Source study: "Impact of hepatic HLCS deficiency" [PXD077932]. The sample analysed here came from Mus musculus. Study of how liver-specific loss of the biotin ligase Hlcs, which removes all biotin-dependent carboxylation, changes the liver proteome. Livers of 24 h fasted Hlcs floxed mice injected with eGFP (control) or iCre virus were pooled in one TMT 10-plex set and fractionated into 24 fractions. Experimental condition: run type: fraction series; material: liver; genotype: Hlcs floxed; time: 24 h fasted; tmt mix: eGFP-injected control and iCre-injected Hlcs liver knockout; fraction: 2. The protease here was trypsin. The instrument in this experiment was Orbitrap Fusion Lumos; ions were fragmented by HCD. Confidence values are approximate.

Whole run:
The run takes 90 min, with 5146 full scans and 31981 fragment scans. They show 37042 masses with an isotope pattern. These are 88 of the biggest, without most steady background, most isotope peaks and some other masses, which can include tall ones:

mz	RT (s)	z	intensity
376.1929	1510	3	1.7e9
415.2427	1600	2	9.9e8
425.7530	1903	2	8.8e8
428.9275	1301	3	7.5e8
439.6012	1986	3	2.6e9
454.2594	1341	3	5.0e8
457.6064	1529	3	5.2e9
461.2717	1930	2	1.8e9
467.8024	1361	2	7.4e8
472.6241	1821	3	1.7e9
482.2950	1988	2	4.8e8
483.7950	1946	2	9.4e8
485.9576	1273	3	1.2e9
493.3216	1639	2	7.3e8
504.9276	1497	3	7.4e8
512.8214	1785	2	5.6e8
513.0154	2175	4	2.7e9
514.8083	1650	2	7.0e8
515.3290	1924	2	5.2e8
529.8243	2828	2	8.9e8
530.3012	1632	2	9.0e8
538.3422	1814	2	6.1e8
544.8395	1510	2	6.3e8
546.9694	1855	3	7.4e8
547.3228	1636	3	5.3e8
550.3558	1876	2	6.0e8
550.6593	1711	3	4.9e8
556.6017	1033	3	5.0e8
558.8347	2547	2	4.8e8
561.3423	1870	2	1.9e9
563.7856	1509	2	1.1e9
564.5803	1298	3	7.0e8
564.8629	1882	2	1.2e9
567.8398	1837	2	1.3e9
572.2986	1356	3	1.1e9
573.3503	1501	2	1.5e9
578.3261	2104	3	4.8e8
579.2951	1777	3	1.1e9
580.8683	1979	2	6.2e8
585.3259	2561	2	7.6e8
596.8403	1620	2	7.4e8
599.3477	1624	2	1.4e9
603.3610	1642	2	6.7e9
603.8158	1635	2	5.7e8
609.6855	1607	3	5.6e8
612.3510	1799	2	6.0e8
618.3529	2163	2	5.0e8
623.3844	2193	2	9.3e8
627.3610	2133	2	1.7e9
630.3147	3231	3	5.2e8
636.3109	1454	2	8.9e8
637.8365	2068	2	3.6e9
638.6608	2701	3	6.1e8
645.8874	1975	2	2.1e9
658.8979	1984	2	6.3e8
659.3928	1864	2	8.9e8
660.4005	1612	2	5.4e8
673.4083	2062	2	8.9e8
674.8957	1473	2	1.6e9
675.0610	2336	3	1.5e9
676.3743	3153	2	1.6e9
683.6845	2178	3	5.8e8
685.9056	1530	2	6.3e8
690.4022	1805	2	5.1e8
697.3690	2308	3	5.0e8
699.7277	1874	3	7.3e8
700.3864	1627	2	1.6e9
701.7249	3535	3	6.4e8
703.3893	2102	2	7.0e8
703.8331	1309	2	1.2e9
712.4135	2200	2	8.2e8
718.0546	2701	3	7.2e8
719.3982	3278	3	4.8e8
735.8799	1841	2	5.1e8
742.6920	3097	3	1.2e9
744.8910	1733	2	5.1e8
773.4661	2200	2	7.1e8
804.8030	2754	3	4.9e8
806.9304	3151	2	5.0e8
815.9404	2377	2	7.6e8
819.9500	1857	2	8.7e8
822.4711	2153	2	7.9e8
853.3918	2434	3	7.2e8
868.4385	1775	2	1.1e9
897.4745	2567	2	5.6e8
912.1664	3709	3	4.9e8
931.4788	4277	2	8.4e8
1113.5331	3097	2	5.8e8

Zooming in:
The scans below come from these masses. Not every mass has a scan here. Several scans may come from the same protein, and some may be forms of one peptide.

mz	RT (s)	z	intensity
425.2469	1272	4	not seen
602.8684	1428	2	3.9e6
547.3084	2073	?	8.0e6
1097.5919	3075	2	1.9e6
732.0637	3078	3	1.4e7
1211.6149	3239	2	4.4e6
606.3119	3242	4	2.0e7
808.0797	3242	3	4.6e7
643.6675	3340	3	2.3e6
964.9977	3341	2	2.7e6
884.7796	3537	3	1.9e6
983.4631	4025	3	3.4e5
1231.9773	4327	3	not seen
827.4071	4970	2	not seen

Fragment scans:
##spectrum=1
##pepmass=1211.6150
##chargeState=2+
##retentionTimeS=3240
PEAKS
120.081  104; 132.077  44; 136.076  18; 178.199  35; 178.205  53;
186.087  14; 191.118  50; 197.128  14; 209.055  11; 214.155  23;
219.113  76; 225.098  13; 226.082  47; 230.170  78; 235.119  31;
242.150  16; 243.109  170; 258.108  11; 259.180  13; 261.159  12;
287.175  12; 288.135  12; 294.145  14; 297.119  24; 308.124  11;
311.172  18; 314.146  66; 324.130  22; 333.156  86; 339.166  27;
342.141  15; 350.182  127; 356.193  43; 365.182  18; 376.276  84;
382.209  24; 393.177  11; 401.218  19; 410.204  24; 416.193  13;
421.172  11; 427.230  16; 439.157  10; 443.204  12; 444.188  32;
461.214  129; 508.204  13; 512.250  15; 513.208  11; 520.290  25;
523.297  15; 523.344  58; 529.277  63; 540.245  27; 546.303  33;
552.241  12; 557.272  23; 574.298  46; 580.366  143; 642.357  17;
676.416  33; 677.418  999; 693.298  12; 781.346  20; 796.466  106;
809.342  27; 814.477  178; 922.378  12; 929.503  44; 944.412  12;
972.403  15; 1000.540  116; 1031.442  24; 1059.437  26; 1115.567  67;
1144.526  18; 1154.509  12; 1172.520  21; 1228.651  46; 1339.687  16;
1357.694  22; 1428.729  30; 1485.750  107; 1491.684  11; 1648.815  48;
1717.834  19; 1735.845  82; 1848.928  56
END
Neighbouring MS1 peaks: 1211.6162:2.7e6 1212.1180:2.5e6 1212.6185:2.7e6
Interpretation: FANQILSYGAELDADHPGFK[TMT6plex]
Assignment confidence: 0.99
Assignments:
imm. F 120.081
imm. Y 136.076
int. AN 186.087
a(2) 191.118
int. QI-CO 214.155
b(2) 219.113
intact tag 230.170
int. HP 235.119
int. QI 242.150
int. NQ 243.109
int. GAE 258.108
int. SYG 308.124
int. ANQ 314.146
int. ADH 324.130
b(3) 333.156
int. NQI 356.193
y(1) 376.276
int. YGAE 421.172
int. ANQI 427.230
int. DADH 439.157
b(4)-H2O 443.204
b(4)-NH3 444.188
b(4) 461.214
y(2) 523.344
a(5) 546.303
b(5)-NH3 557.272
b(5) 574.298
y(3) 580.366
y(4) 677.418
y(5) 814.477
y(6) 929.503
y(7) 1000.540
y(8) 1115.567
y(9) 1228.651
y(10)-H2O 1339.687
y(10) 1357.694
y(11) 1428.729
y(12) 1485.750
y(13) 1648.815
y(14)-H2O 1717.834
y(14) 1735.845
y(15) 1848.928

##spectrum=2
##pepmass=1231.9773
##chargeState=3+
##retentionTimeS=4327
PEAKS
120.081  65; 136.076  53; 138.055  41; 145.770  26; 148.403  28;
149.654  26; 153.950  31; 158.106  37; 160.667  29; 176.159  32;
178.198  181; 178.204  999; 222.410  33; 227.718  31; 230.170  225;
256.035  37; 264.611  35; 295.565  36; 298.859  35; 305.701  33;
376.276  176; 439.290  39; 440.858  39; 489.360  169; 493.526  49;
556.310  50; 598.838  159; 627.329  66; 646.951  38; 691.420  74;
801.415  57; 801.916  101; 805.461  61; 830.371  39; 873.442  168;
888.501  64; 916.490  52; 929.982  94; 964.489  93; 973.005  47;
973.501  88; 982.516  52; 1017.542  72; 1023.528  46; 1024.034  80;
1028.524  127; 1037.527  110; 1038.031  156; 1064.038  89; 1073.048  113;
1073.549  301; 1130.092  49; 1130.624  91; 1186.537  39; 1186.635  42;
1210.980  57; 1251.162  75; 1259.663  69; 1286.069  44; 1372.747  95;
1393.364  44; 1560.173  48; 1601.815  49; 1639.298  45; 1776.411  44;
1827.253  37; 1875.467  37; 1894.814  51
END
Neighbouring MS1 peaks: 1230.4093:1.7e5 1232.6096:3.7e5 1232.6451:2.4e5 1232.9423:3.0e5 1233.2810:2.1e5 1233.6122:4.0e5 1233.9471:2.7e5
Interpretation: [TMT6plex]-PNGEK[TMT6plex]PDEFESGISQALLELEM[Oxidation]NSDLK[TMT6plex]
Assignment confidence: 0.90
Assignments:
imm. F 120.081
intact tag 230.170
y(1) 376.276
y(2) 489.360
b(7)²⁺ 598.838
b(4) 627.329
y(4) 691.420
b(10)²⁺ 801.415
b(10)²⁺ isotope 801.916
y(5) 805.461
b(12)²⁺ 873.442
y(6)-CH4SO 888.501
b(13)²⁺ 929.982
b(14)-H2O²⁺ 964.489
b(14)²⁺ 973.501
y(7)-CH4SO 1017.542
b(15)-H2O²⁺ 1028.524
b(15)²⁺ 1037.527
b(15)²⁺ isotope 1038.031
b(16)-H2O²⁺ 1064.038
b(16)²⁺ 1073.048
y(8)-CH4SO 1130.624
y(9)-CH4SO 1259.663
y(10)-CH4SO 1372.747
b(10) 1601.815

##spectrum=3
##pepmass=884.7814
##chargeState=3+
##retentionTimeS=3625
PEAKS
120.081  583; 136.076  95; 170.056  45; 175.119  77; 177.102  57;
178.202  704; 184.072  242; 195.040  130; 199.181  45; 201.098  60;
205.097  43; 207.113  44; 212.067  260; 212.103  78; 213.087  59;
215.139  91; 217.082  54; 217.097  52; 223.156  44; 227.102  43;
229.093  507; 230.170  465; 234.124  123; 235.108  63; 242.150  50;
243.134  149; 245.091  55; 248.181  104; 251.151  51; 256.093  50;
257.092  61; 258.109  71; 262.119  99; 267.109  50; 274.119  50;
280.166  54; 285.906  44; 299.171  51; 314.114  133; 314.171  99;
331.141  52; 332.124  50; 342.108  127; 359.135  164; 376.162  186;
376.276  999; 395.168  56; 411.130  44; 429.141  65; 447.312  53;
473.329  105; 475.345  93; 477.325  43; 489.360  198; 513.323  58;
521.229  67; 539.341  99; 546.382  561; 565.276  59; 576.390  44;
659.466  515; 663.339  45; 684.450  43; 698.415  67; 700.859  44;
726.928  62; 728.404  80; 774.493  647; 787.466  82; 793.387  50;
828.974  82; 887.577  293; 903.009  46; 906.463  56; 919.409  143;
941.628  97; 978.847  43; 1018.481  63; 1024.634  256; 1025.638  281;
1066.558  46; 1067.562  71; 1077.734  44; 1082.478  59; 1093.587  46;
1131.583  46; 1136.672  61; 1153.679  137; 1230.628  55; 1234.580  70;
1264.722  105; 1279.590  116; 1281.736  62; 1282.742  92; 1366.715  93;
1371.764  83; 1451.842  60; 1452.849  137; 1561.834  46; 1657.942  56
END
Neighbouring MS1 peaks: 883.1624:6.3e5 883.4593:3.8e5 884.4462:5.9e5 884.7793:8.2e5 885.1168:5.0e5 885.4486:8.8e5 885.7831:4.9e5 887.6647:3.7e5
Interpretation: unassigned

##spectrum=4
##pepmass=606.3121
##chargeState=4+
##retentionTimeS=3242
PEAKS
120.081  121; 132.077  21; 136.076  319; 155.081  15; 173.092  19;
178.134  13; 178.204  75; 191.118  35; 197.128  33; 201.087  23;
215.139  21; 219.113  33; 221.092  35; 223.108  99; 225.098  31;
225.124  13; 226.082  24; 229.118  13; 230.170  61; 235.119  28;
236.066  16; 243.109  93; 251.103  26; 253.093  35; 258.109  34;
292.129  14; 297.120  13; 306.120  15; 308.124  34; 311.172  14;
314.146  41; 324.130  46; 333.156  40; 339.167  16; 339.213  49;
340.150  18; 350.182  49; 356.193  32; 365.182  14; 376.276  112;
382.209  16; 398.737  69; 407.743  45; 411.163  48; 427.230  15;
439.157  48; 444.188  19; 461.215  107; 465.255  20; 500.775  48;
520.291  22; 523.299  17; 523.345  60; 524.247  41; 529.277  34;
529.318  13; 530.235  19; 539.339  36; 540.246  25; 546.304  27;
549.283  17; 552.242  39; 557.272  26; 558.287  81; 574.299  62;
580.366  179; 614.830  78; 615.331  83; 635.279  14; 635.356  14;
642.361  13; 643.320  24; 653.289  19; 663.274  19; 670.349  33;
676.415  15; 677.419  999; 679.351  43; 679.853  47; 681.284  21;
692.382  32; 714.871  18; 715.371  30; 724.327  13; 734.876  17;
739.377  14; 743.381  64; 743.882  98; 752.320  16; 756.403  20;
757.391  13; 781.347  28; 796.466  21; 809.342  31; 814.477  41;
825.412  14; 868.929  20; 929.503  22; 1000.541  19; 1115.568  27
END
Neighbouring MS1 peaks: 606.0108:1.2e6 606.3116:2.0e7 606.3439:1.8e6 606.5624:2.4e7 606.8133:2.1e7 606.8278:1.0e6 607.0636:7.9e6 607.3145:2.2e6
Same neutral mass as scan 1, in a different charge state and at about the same time. Shared peaks include scan 1's y(1), y(2), y(3), y(4), y(5), y(6), y(7) and y(8).
Interpretation: FANQILSYGAELDADHPGFK[TMT6plex]
Assignment confidence: 0.99
Assignments:
imm. F 120.081
imm. Y 136.076
int. PG 155.081
int. AE-CO 173.092
a(2) 191.118
int. AE 201.087
b(2) 219.113
int. YG 221.092
int. SY-CO 223.108
int. DH-CO 225.098
int. LD 229.118
intact tag 230.170
int. HP 235.119
int. NQ 243.109
int. SY 251.103
int. DH 253.093
int. GAE 258.109
int. YGA 292.129
int. SYG 308.124
int. ANQ 314.146
int. ADH 324.130
b(3) 333.156
y(4)²⁺ 339.213
int. NQI 356.193
y(1) 376.276
y(5)²⁺ 407.743
int. ANQI 427.230
int. DADH 439.157
b(4)-NH3 444.188
b(4) 461.215
y(6)²⁺ 465.255
y(7)²⁺ 500.775
y(2) 523.345
a(5) 546.304
y(8)-H2O²⁺ 549.283
b(5)-NH3 557.272
y(8)²⁺ 558.287
b(5) 574.299
y(3) 580.366
y(9)²⁺ 614.830
y(9)²⁺ isotope 615.331
b(6)-NH3 670.349
y(4) 677.419
y(10)²⁺ 679.351
y(10)²⁺ isotope 679.853
y(11)²⁺ 714.871
y(11)²⁺ isotope 715.371
y(12)²⁺ 743.381
y(12)²⁺ isotope 743.882
b(7)-H2O 756.403
b(7)-NH3 757.391
y(5) 814.477
y(6) 929.503
y(7) 1000.541
y(8) 1115.568

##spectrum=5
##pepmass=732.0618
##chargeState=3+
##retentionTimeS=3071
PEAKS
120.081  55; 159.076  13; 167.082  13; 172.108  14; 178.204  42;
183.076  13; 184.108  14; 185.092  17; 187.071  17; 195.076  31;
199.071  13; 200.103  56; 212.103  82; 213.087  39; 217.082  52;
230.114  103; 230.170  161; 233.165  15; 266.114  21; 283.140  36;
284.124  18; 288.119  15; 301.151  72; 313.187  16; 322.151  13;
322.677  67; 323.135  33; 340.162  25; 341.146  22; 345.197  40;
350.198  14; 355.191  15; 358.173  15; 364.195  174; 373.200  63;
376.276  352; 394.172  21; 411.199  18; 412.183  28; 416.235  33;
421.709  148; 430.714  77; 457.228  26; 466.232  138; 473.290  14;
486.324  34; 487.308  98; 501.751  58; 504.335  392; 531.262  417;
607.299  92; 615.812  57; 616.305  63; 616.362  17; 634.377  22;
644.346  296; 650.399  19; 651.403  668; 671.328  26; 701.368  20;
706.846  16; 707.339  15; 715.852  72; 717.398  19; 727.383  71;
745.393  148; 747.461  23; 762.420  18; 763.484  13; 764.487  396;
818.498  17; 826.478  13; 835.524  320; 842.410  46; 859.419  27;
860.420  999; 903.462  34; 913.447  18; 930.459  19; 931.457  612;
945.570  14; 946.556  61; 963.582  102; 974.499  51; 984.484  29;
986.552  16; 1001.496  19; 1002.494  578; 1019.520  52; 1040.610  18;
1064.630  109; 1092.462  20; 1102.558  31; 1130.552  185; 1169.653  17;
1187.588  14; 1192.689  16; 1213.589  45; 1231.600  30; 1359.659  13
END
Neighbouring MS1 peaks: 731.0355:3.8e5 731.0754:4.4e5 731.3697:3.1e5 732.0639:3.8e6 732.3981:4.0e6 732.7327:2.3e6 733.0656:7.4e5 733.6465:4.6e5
Interpretation: [TMT6plex]-DADLTDAAQTQALFQK[TMT6plex]
Assignment confidence: 0.99
Assignments:
imm. F 120.081
int. AD-CO 159.076
int. AQ-CO 172.108
int. AD 187.071
int. TD-H2O 199.071
int. AQ 200.103
int. QT-H2O 212.103
int. TD 217.082
int. QT 230.114
intact tag 230.170
int. AQT-H2O 283.140
int. TDA 288.119
int. AQT 301.151
int. QAL 313.187
int. QTQ-H2O 340.162
b(1) 345.197
int. QTQ 358.173
y(1) 376.276
b(2) 416.235
y(2)-H2O 486.324
y(2)-NH3 487.308
y(2) 504.335
b(3) 531.262
y(3)-NH3 634.377
b(4) 644.346
y(3) 651.403
a(5) 717.398
b(5)-H2O 727.383
b(5) 745.393
y(4)-NH3 747.461
y(4) 764.487
y(5)-NH3 818.498
y(5) 835.524
b(6)-H2O 842.410
b(6) 860.420
a(7) 903.462
b(7)-H2O 913.447
b(7) 931.457
y(6)-NH3 946.556
y(6) 963.582
a(8) 974.499
b(8)-H2O 984.484
b(8) 1002.494
y(7) 1064.630
a(9) 1102.558
b(9) 1130.552
y(8) 1192.689
b(10)-H2O 1213.589
b(10) 1231.600
b(11) 1359.659

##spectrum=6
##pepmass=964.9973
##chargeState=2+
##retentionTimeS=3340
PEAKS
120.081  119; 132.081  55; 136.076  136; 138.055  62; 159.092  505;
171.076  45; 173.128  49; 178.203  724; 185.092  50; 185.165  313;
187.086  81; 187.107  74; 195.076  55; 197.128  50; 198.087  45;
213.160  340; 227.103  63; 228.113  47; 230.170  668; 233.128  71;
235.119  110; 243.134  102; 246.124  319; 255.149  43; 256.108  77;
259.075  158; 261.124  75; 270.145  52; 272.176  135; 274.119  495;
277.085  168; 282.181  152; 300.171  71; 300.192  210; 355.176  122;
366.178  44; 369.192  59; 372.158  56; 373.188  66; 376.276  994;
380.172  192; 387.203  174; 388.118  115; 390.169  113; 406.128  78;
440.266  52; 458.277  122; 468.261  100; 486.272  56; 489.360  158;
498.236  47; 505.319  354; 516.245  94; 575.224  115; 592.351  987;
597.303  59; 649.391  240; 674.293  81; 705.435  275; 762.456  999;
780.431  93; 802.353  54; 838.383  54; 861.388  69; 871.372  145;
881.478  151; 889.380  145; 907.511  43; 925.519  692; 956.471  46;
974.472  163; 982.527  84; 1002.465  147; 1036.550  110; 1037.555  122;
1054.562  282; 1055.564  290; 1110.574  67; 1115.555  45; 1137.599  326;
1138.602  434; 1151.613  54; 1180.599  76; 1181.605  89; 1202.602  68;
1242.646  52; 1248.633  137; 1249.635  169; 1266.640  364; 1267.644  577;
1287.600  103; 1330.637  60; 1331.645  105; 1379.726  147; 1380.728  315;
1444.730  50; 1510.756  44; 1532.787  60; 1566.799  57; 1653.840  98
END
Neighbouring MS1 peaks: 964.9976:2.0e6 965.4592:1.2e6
Interpretation: IVSWLEM[Oxidation]EYGLSEK[TMT6plex]
Assignment confidence: 0.99
Assignments:
imm. Y 136.076
imm. W 159.092
a(2) 185.165
b(2) 213.160
intact tag 230.170
b(3)-H2O 282.181
b(3) 300.192
int. VSW-H2O 355.176
int. SWL-H2O 369.192
int. LEM[Oxidation]-H2O 372.158
int. VSW 373.188
y(1) 376.276
int. SWL 387.203
int. EM[Oxidation]E-H2O 388.118
int. LEM[Oxidation] 390.169
int. EM[Oxidation]E 406.128
a(4) 458.277
b(4)-H2O 468.261
b(4) 486.272
y(2) 505.319
int. SWLE 516.245
y(3) 592.351
y(4) 705.435
y(5) 762.456
y(6)-H2O 907.511
y(6) 925.519
y(7)-H2O 1036.550
y(7)-H2O isotope 1037.555
y(7) 1054.562
y(7) isotope 1055.564
y(8)-CH4SO 1137.599
y(8)-CH4SO isotope 1138.602
y(9)-CH4SO 1266.640
y(9) 1330.637
y(10)-CH4SO 1379.726

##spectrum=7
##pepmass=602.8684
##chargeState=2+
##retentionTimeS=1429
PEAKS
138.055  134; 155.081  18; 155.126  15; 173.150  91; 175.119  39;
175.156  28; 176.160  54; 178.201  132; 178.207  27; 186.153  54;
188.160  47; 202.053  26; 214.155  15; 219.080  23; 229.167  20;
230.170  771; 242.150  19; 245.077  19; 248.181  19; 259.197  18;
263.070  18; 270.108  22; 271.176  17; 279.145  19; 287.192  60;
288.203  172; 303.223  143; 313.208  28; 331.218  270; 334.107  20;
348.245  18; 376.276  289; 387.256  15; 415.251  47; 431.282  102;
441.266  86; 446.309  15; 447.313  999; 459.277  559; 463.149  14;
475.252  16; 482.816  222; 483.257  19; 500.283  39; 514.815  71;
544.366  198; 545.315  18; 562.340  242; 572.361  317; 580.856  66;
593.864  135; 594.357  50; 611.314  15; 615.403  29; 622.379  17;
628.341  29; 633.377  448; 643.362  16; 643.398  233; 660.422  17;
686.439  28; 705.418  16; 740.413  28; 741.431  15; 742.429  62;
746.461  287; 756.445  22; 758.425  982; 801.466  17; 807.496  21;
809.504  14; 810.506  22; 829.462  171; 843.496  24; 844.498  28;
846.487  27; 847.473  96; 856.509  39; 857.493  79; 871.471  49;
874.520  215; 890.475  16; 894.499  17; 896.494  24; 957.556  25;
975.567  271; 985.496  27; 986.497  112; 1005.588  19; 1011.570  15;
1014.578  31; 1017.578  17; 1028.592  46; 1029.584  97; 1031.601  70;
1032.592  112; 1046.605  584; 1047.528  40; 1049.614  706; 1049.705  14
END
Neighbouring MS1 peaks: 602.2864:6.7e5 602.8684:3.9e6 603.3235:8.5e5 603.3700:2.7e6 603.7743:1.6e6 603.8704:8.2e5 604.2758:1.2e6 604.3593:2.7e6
Interpretation: [TMT6plex]-TQIADAK[TMT6plex]
Assignment confidence: 0.99
Assignments:
int. QI-CO 214.155
intact tag 230.170
int. QI 242.150
a(1) 303.223
b(1) 331.218
y(1) 376.276
a(2) 431.282
b(2)-H2O 441.266
y(2) 447.313
b(2) 459.277
a(3) 544.366
y(3)-NH3 545.315
y(3) 562.340
b(3) 572.361
parent-H2O²⁺ 593.864
parent-NH3²⁺ 594.357
a(4) 615.403
y(4) 633.377
b(4) 643.398
b(5)-H2O 740.413
y(5) 746.461
b(5) 758.425
a(6) 801.466
b(6) 829.462
y(6)-H2O 856.509
y(6)-NH3 857.493
y(6) 874.520

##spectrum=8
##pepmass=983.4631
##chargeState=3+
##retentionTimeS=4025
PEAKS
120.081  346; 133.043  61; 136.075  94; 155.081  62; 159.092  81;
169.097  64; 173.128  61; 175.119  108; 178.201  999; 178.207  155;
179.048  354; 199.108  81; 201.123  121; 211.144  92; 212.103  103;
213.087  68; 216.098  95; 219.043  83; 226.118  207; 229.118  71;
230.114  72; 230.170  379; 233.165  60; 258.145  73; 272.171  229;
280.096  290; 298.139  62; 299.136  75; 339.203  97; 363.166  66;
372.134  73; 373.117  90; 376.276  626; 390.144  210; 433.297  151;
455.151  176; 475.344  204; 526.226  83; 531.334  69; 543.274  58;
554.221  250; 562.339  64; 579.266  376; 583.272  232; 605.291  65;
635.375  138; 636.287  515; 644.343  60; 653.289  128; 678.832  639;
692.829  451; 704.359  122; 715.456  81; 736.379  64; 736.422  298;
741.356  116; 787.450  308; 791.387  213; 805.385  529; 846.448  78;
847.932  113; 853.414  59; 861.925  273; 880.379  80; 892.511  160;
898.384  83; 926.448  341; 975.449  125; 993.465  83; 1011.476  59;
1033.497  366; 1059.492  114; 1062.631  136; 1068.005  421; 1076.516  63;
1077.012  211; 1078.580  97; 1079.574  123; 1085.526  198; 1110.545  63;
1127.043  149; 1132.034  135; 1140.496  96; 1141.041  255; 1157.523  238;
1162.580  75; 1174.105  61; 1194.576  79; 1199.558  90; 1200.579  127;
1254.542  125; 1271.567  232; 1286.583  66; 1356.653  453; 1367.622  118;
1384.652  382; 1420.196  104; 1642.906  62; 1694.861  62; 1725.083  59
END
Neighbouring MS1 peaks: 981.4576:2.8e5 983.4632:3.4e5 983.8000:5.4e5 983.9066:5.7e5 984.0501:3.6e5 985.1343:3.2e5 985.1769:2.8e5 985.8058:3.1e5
Interpretation: [TMT6plex]-YC[Carbamidomethyl]GFREDNIPQLEDVSQFLQTC[Carbamidomethyl]
Assignment confidence: 0.99
Assignments:
imm. F 120.081
imm. C(cam) 133.043
imm. Y 136.075
y(1) 179.048
intact tag 230.170
y(2) 280.096
int. IPQ 339.203
int. SQF 363.166
y(3)-H2O 390.144
b(7)²⁺ 579.266
int. PQLED 583.272
b(8)²⁺ 636.287
b(9)²⁺ 692.829
b(10)²⁺ 741.356
b(11)²⁺ 805.385
b(12)-NH3²⁺ 853.414
b(12)²⁺ 861.925
b(13)²⁺ 926.448
b(14)-NH3²⁺ 975.449
b(15)²⁺ 1033.497
b(16)-H2O²⁺ 1068.005
b(16)²⁺ 1077.012
b(17)-H2O²⁺ 1132.034
b(7)-NH3 1140.496
b(17)²⁺ 1141.041
b(7) 1157.523
b(8)-NH3 1254.542
b(8) 1271.567
a(9) 1356.653
b(9)-NH3 1367.622
b(9) 1384.652

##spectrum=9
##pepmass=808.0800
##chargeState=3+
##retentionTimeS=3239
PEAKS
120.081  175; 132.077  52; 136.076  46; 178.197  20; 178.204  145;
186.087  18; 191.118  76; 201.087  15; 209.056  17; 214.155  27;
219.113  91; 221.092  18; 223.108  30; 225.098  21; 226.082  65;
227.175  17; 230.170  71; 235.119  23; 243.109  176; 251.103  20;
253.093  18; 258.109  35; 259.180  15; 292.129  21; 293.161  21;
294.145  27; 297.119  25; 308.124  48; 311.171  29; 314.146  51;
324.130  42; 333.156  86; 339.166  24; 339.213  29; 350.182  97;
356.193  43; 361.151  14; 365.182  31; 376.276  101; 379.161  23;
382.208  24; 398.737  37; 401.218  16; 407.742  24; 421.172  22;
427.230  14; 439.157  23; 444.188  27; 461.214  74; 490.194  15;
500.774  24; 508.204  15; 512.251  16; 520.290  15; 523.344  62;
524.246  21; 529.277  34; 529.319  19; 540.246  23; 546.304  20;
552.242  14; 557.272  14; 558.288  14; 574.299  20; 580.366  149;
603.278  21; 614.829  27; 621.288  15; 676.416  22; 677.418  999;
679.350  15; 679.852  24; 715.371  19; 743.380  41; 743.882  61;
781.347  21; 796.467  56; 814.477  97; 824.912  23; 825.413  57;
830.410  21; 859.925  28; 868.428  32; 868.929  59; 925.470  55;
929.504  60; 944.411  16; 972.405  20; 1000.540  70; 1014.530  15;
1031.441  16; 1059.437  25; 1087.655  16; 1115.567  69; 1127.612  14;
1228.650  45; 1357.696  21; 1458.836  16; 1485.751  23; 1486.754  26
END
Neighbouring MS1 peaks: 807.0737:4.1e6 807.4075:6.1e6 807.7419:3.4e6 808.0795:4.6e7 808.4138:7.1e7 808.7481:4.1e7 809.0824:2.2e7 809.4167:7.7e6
Same neutral mass as scan 4, at another charge and at about the same time. Recurring here: scan 4's y(6), y(7), y(7)²⁺, y(8), y(8)²⁺, y(9)²⁺, y(10)²⁺ and y(12)²⁺.
Interpretation: FANQILSYGAELDADHPGFK[TMT6plex]
Assignment confidence: 0.99
Assignments:
imm. F 120.081
imm. Y 136.076
int. AN 186.087
a(2) 191.118
int. AE 201.087
b(2) 219.113
int. YG 221.092
int. SY-CO 223.108
int. DH-CO 225.098
int. IL 227.175
intact tag 230.170
int. HP 235.119
int. NQ 243.109
int. SY 251.103
int. DH 253.093
int. GAE 258.109
int. YGA 292.129
int. SYG 308.124
int. ANQ 314.146
int. ADH 324.130
b(3) 333.156
y(4)²⁺ 339.213
int. NQI 356.193
y(1) 376.276
int. SYGA 379.161
y(5)²⁺ 407.742
int. YGAE 421.172
int. ANQI 427.230
int. DADH 439.157
b(4)-NH3 444.188
b(4) 461.214
y(7)²⁺ 500.774
y(2) 523.344
a(5) 546.304
b(5)-NH3 557.272
y(8)²⁺ 558.288
b(5) 574.299
y(3) 580.366
y(9)²⁺ 614.829
y(4) 677.418
y(10)²⁺ 679.350
y(10)²⁺ isotope 679.852
y(12)²⁺ 743.380
y(12)²⁺ isotope 743.882
y(5) 814.477
y(13)²⁺ 824.912
y(14)²⁺ 868.428
y(14)²⁺ isotope 868.929
y(6) 929.504
y(7) 1000.540
y(8) 1115.567
y(9) 1228.650
y(10) 1357.696
y(12) 1485.751
y(12) isotope 1486.754

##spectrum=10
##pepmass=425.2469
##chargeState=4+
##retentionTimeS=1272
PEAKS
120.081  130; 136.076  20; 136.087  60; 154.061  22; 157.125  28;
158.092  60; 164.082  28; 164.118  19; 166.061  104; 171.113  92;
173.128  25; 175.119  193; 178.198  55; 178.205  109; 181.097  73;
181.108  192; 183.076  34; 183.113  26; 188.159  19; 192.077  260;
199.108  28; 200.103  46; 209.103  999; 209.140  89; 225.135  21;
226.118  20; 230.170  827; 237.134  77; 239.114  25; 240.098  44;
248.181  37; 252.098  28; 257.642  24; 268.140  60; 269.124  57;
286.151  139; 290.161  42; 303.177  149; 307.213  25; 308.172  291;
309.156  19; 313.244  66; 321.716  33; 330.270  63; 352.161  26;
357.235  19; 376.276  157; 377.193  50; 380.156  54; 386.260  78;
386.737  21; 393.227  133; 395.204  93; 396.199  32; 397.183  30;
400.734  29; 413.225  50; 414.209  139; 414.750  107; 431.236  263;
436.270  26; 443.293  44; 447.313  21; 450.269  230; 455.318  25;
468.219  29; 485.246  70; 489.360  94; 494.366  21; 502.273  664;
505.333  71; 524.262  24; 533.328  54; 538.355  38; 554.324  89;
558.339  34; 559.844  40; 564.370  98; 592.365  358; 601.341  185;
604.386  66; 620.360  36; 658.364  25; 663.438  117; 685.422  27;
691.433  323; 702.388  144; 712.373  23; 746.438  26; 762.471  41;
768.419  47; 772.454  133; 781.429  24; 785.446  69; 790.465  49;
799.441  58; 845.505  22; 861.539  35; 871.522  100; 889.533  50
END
Interpretation: AHVSFK[TMT6plex]PTVAQQR
Assignment confidence: 0.99
Assignments:
imm. F 120.081
y(1)-NH3 158.092
int. VA 171.113
y(1) 175.119
int. PT-H2O 181.097
a(2) 181.108
int. PT 199.108
int. AQ 200.103
b(2) 209.103
int. HV-CO 209.140
intact tag 230.170
int. HV 237.134
y(2)-NH3 286.151
b(3)-H2O 290.161
y(2) 303.177
b(3) 308.172
b(4)-H2O 377.193
b(4) 395.204
y(3)-H2O 413.225
y(3)-NH3 414.209
y(3) 431.236
b(6)²⁺ 450.269
int. K[TMT6plex]P 455.318
y(4)-NH3 485.246
y(4) 502.273
int. FK[TMT6plex] 505.333
b(5)-H2O 524.262
int. SFK[TMT6plex] 592.365
y(5) 601.341
int. VSFK[TMT6plex] 691.433
y(6) 702.388
y(7)-H2O 781.429
y(7) 799.441

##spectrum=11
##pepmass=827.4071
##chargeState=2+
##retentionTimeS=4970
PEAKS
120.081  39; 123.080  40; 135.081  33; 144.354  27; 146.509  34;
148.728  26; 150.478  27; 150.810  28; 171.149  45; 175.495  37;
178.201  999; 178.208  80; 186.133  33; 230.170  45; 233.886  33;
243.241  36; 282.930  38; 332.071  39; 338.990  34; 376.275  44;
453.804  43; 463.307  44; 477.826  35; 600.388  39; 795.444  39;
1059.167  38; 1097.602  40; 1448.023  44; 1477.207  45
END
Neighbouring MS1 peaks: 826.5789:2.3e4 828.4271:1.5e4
Interpretation: no confident match

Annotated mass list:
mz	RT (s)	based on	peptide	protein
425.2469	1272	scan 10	AHVSFK[TMT6plex]PTVAQQR	Itih2
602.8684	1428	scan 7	[TMT6plex]-TQIADAK[TMT6plex]	Itih2
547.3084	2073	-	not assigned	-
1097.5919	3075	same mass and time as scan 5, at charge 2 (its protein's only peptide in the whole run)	[TMT6plex]-DADLTDAAQTQALFQK[TMT6plex]	Gfus (rests on one peptide)
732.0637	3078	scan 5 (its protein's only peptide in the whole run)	[TMT6plex]-DADLTDAAQTQALFQK[TMT6plex]	Gfus (rests on one peptide)
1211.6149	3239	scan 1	FANQILSYGAELDADHPGFK[TMT6plex]	Pah
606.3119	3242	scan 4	FANQILSYGAELDADHPGFK[TMT6plex]	Pah
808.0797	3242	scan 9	FANQILSYGAELDADHPGFK[TMT6plex]	Pah
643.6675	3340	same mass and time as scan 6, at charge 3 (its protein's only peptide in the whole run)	IVSWLEM[Oxidation]EYGLSEK[TMT6plex]	Fkbp5 (rests on one peptide)
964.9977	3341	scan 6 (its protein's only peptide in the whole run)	IVSWLEM[Oxidation]EYGLSEK[TMT6plex]	Fkbp5 (rests on one peptide)
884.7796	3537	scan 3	not assigned	-
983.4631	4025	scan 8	[TMT6plex]-YC[Carbamidomethyl]GFREDNIPQLEDVSQFLQTC[Carbamidomethyl]	Pah
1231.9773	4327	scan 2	[TMT6plex]-PNGEK[TMT6plex]PDEFESGISQALLELEM[Oxidation]NSDLK[TMT6plex]	Rps7
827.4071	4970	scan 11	not assigned	-

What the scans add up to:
- Scans 1, 4, 8 and 9: 2 peptides of Phenylalanine-4-hydroxylase (Pah, P16331). These scans cover residues 131-150 and 216-237 of its 453 residues.
- Scans 7 and 10: 2 peptides of Inter-alpha-trypsin inhibitor heavy chain H2 (Itih2, Q61703). These scans cover residues 247-259 and 368-374 of its 946 residues.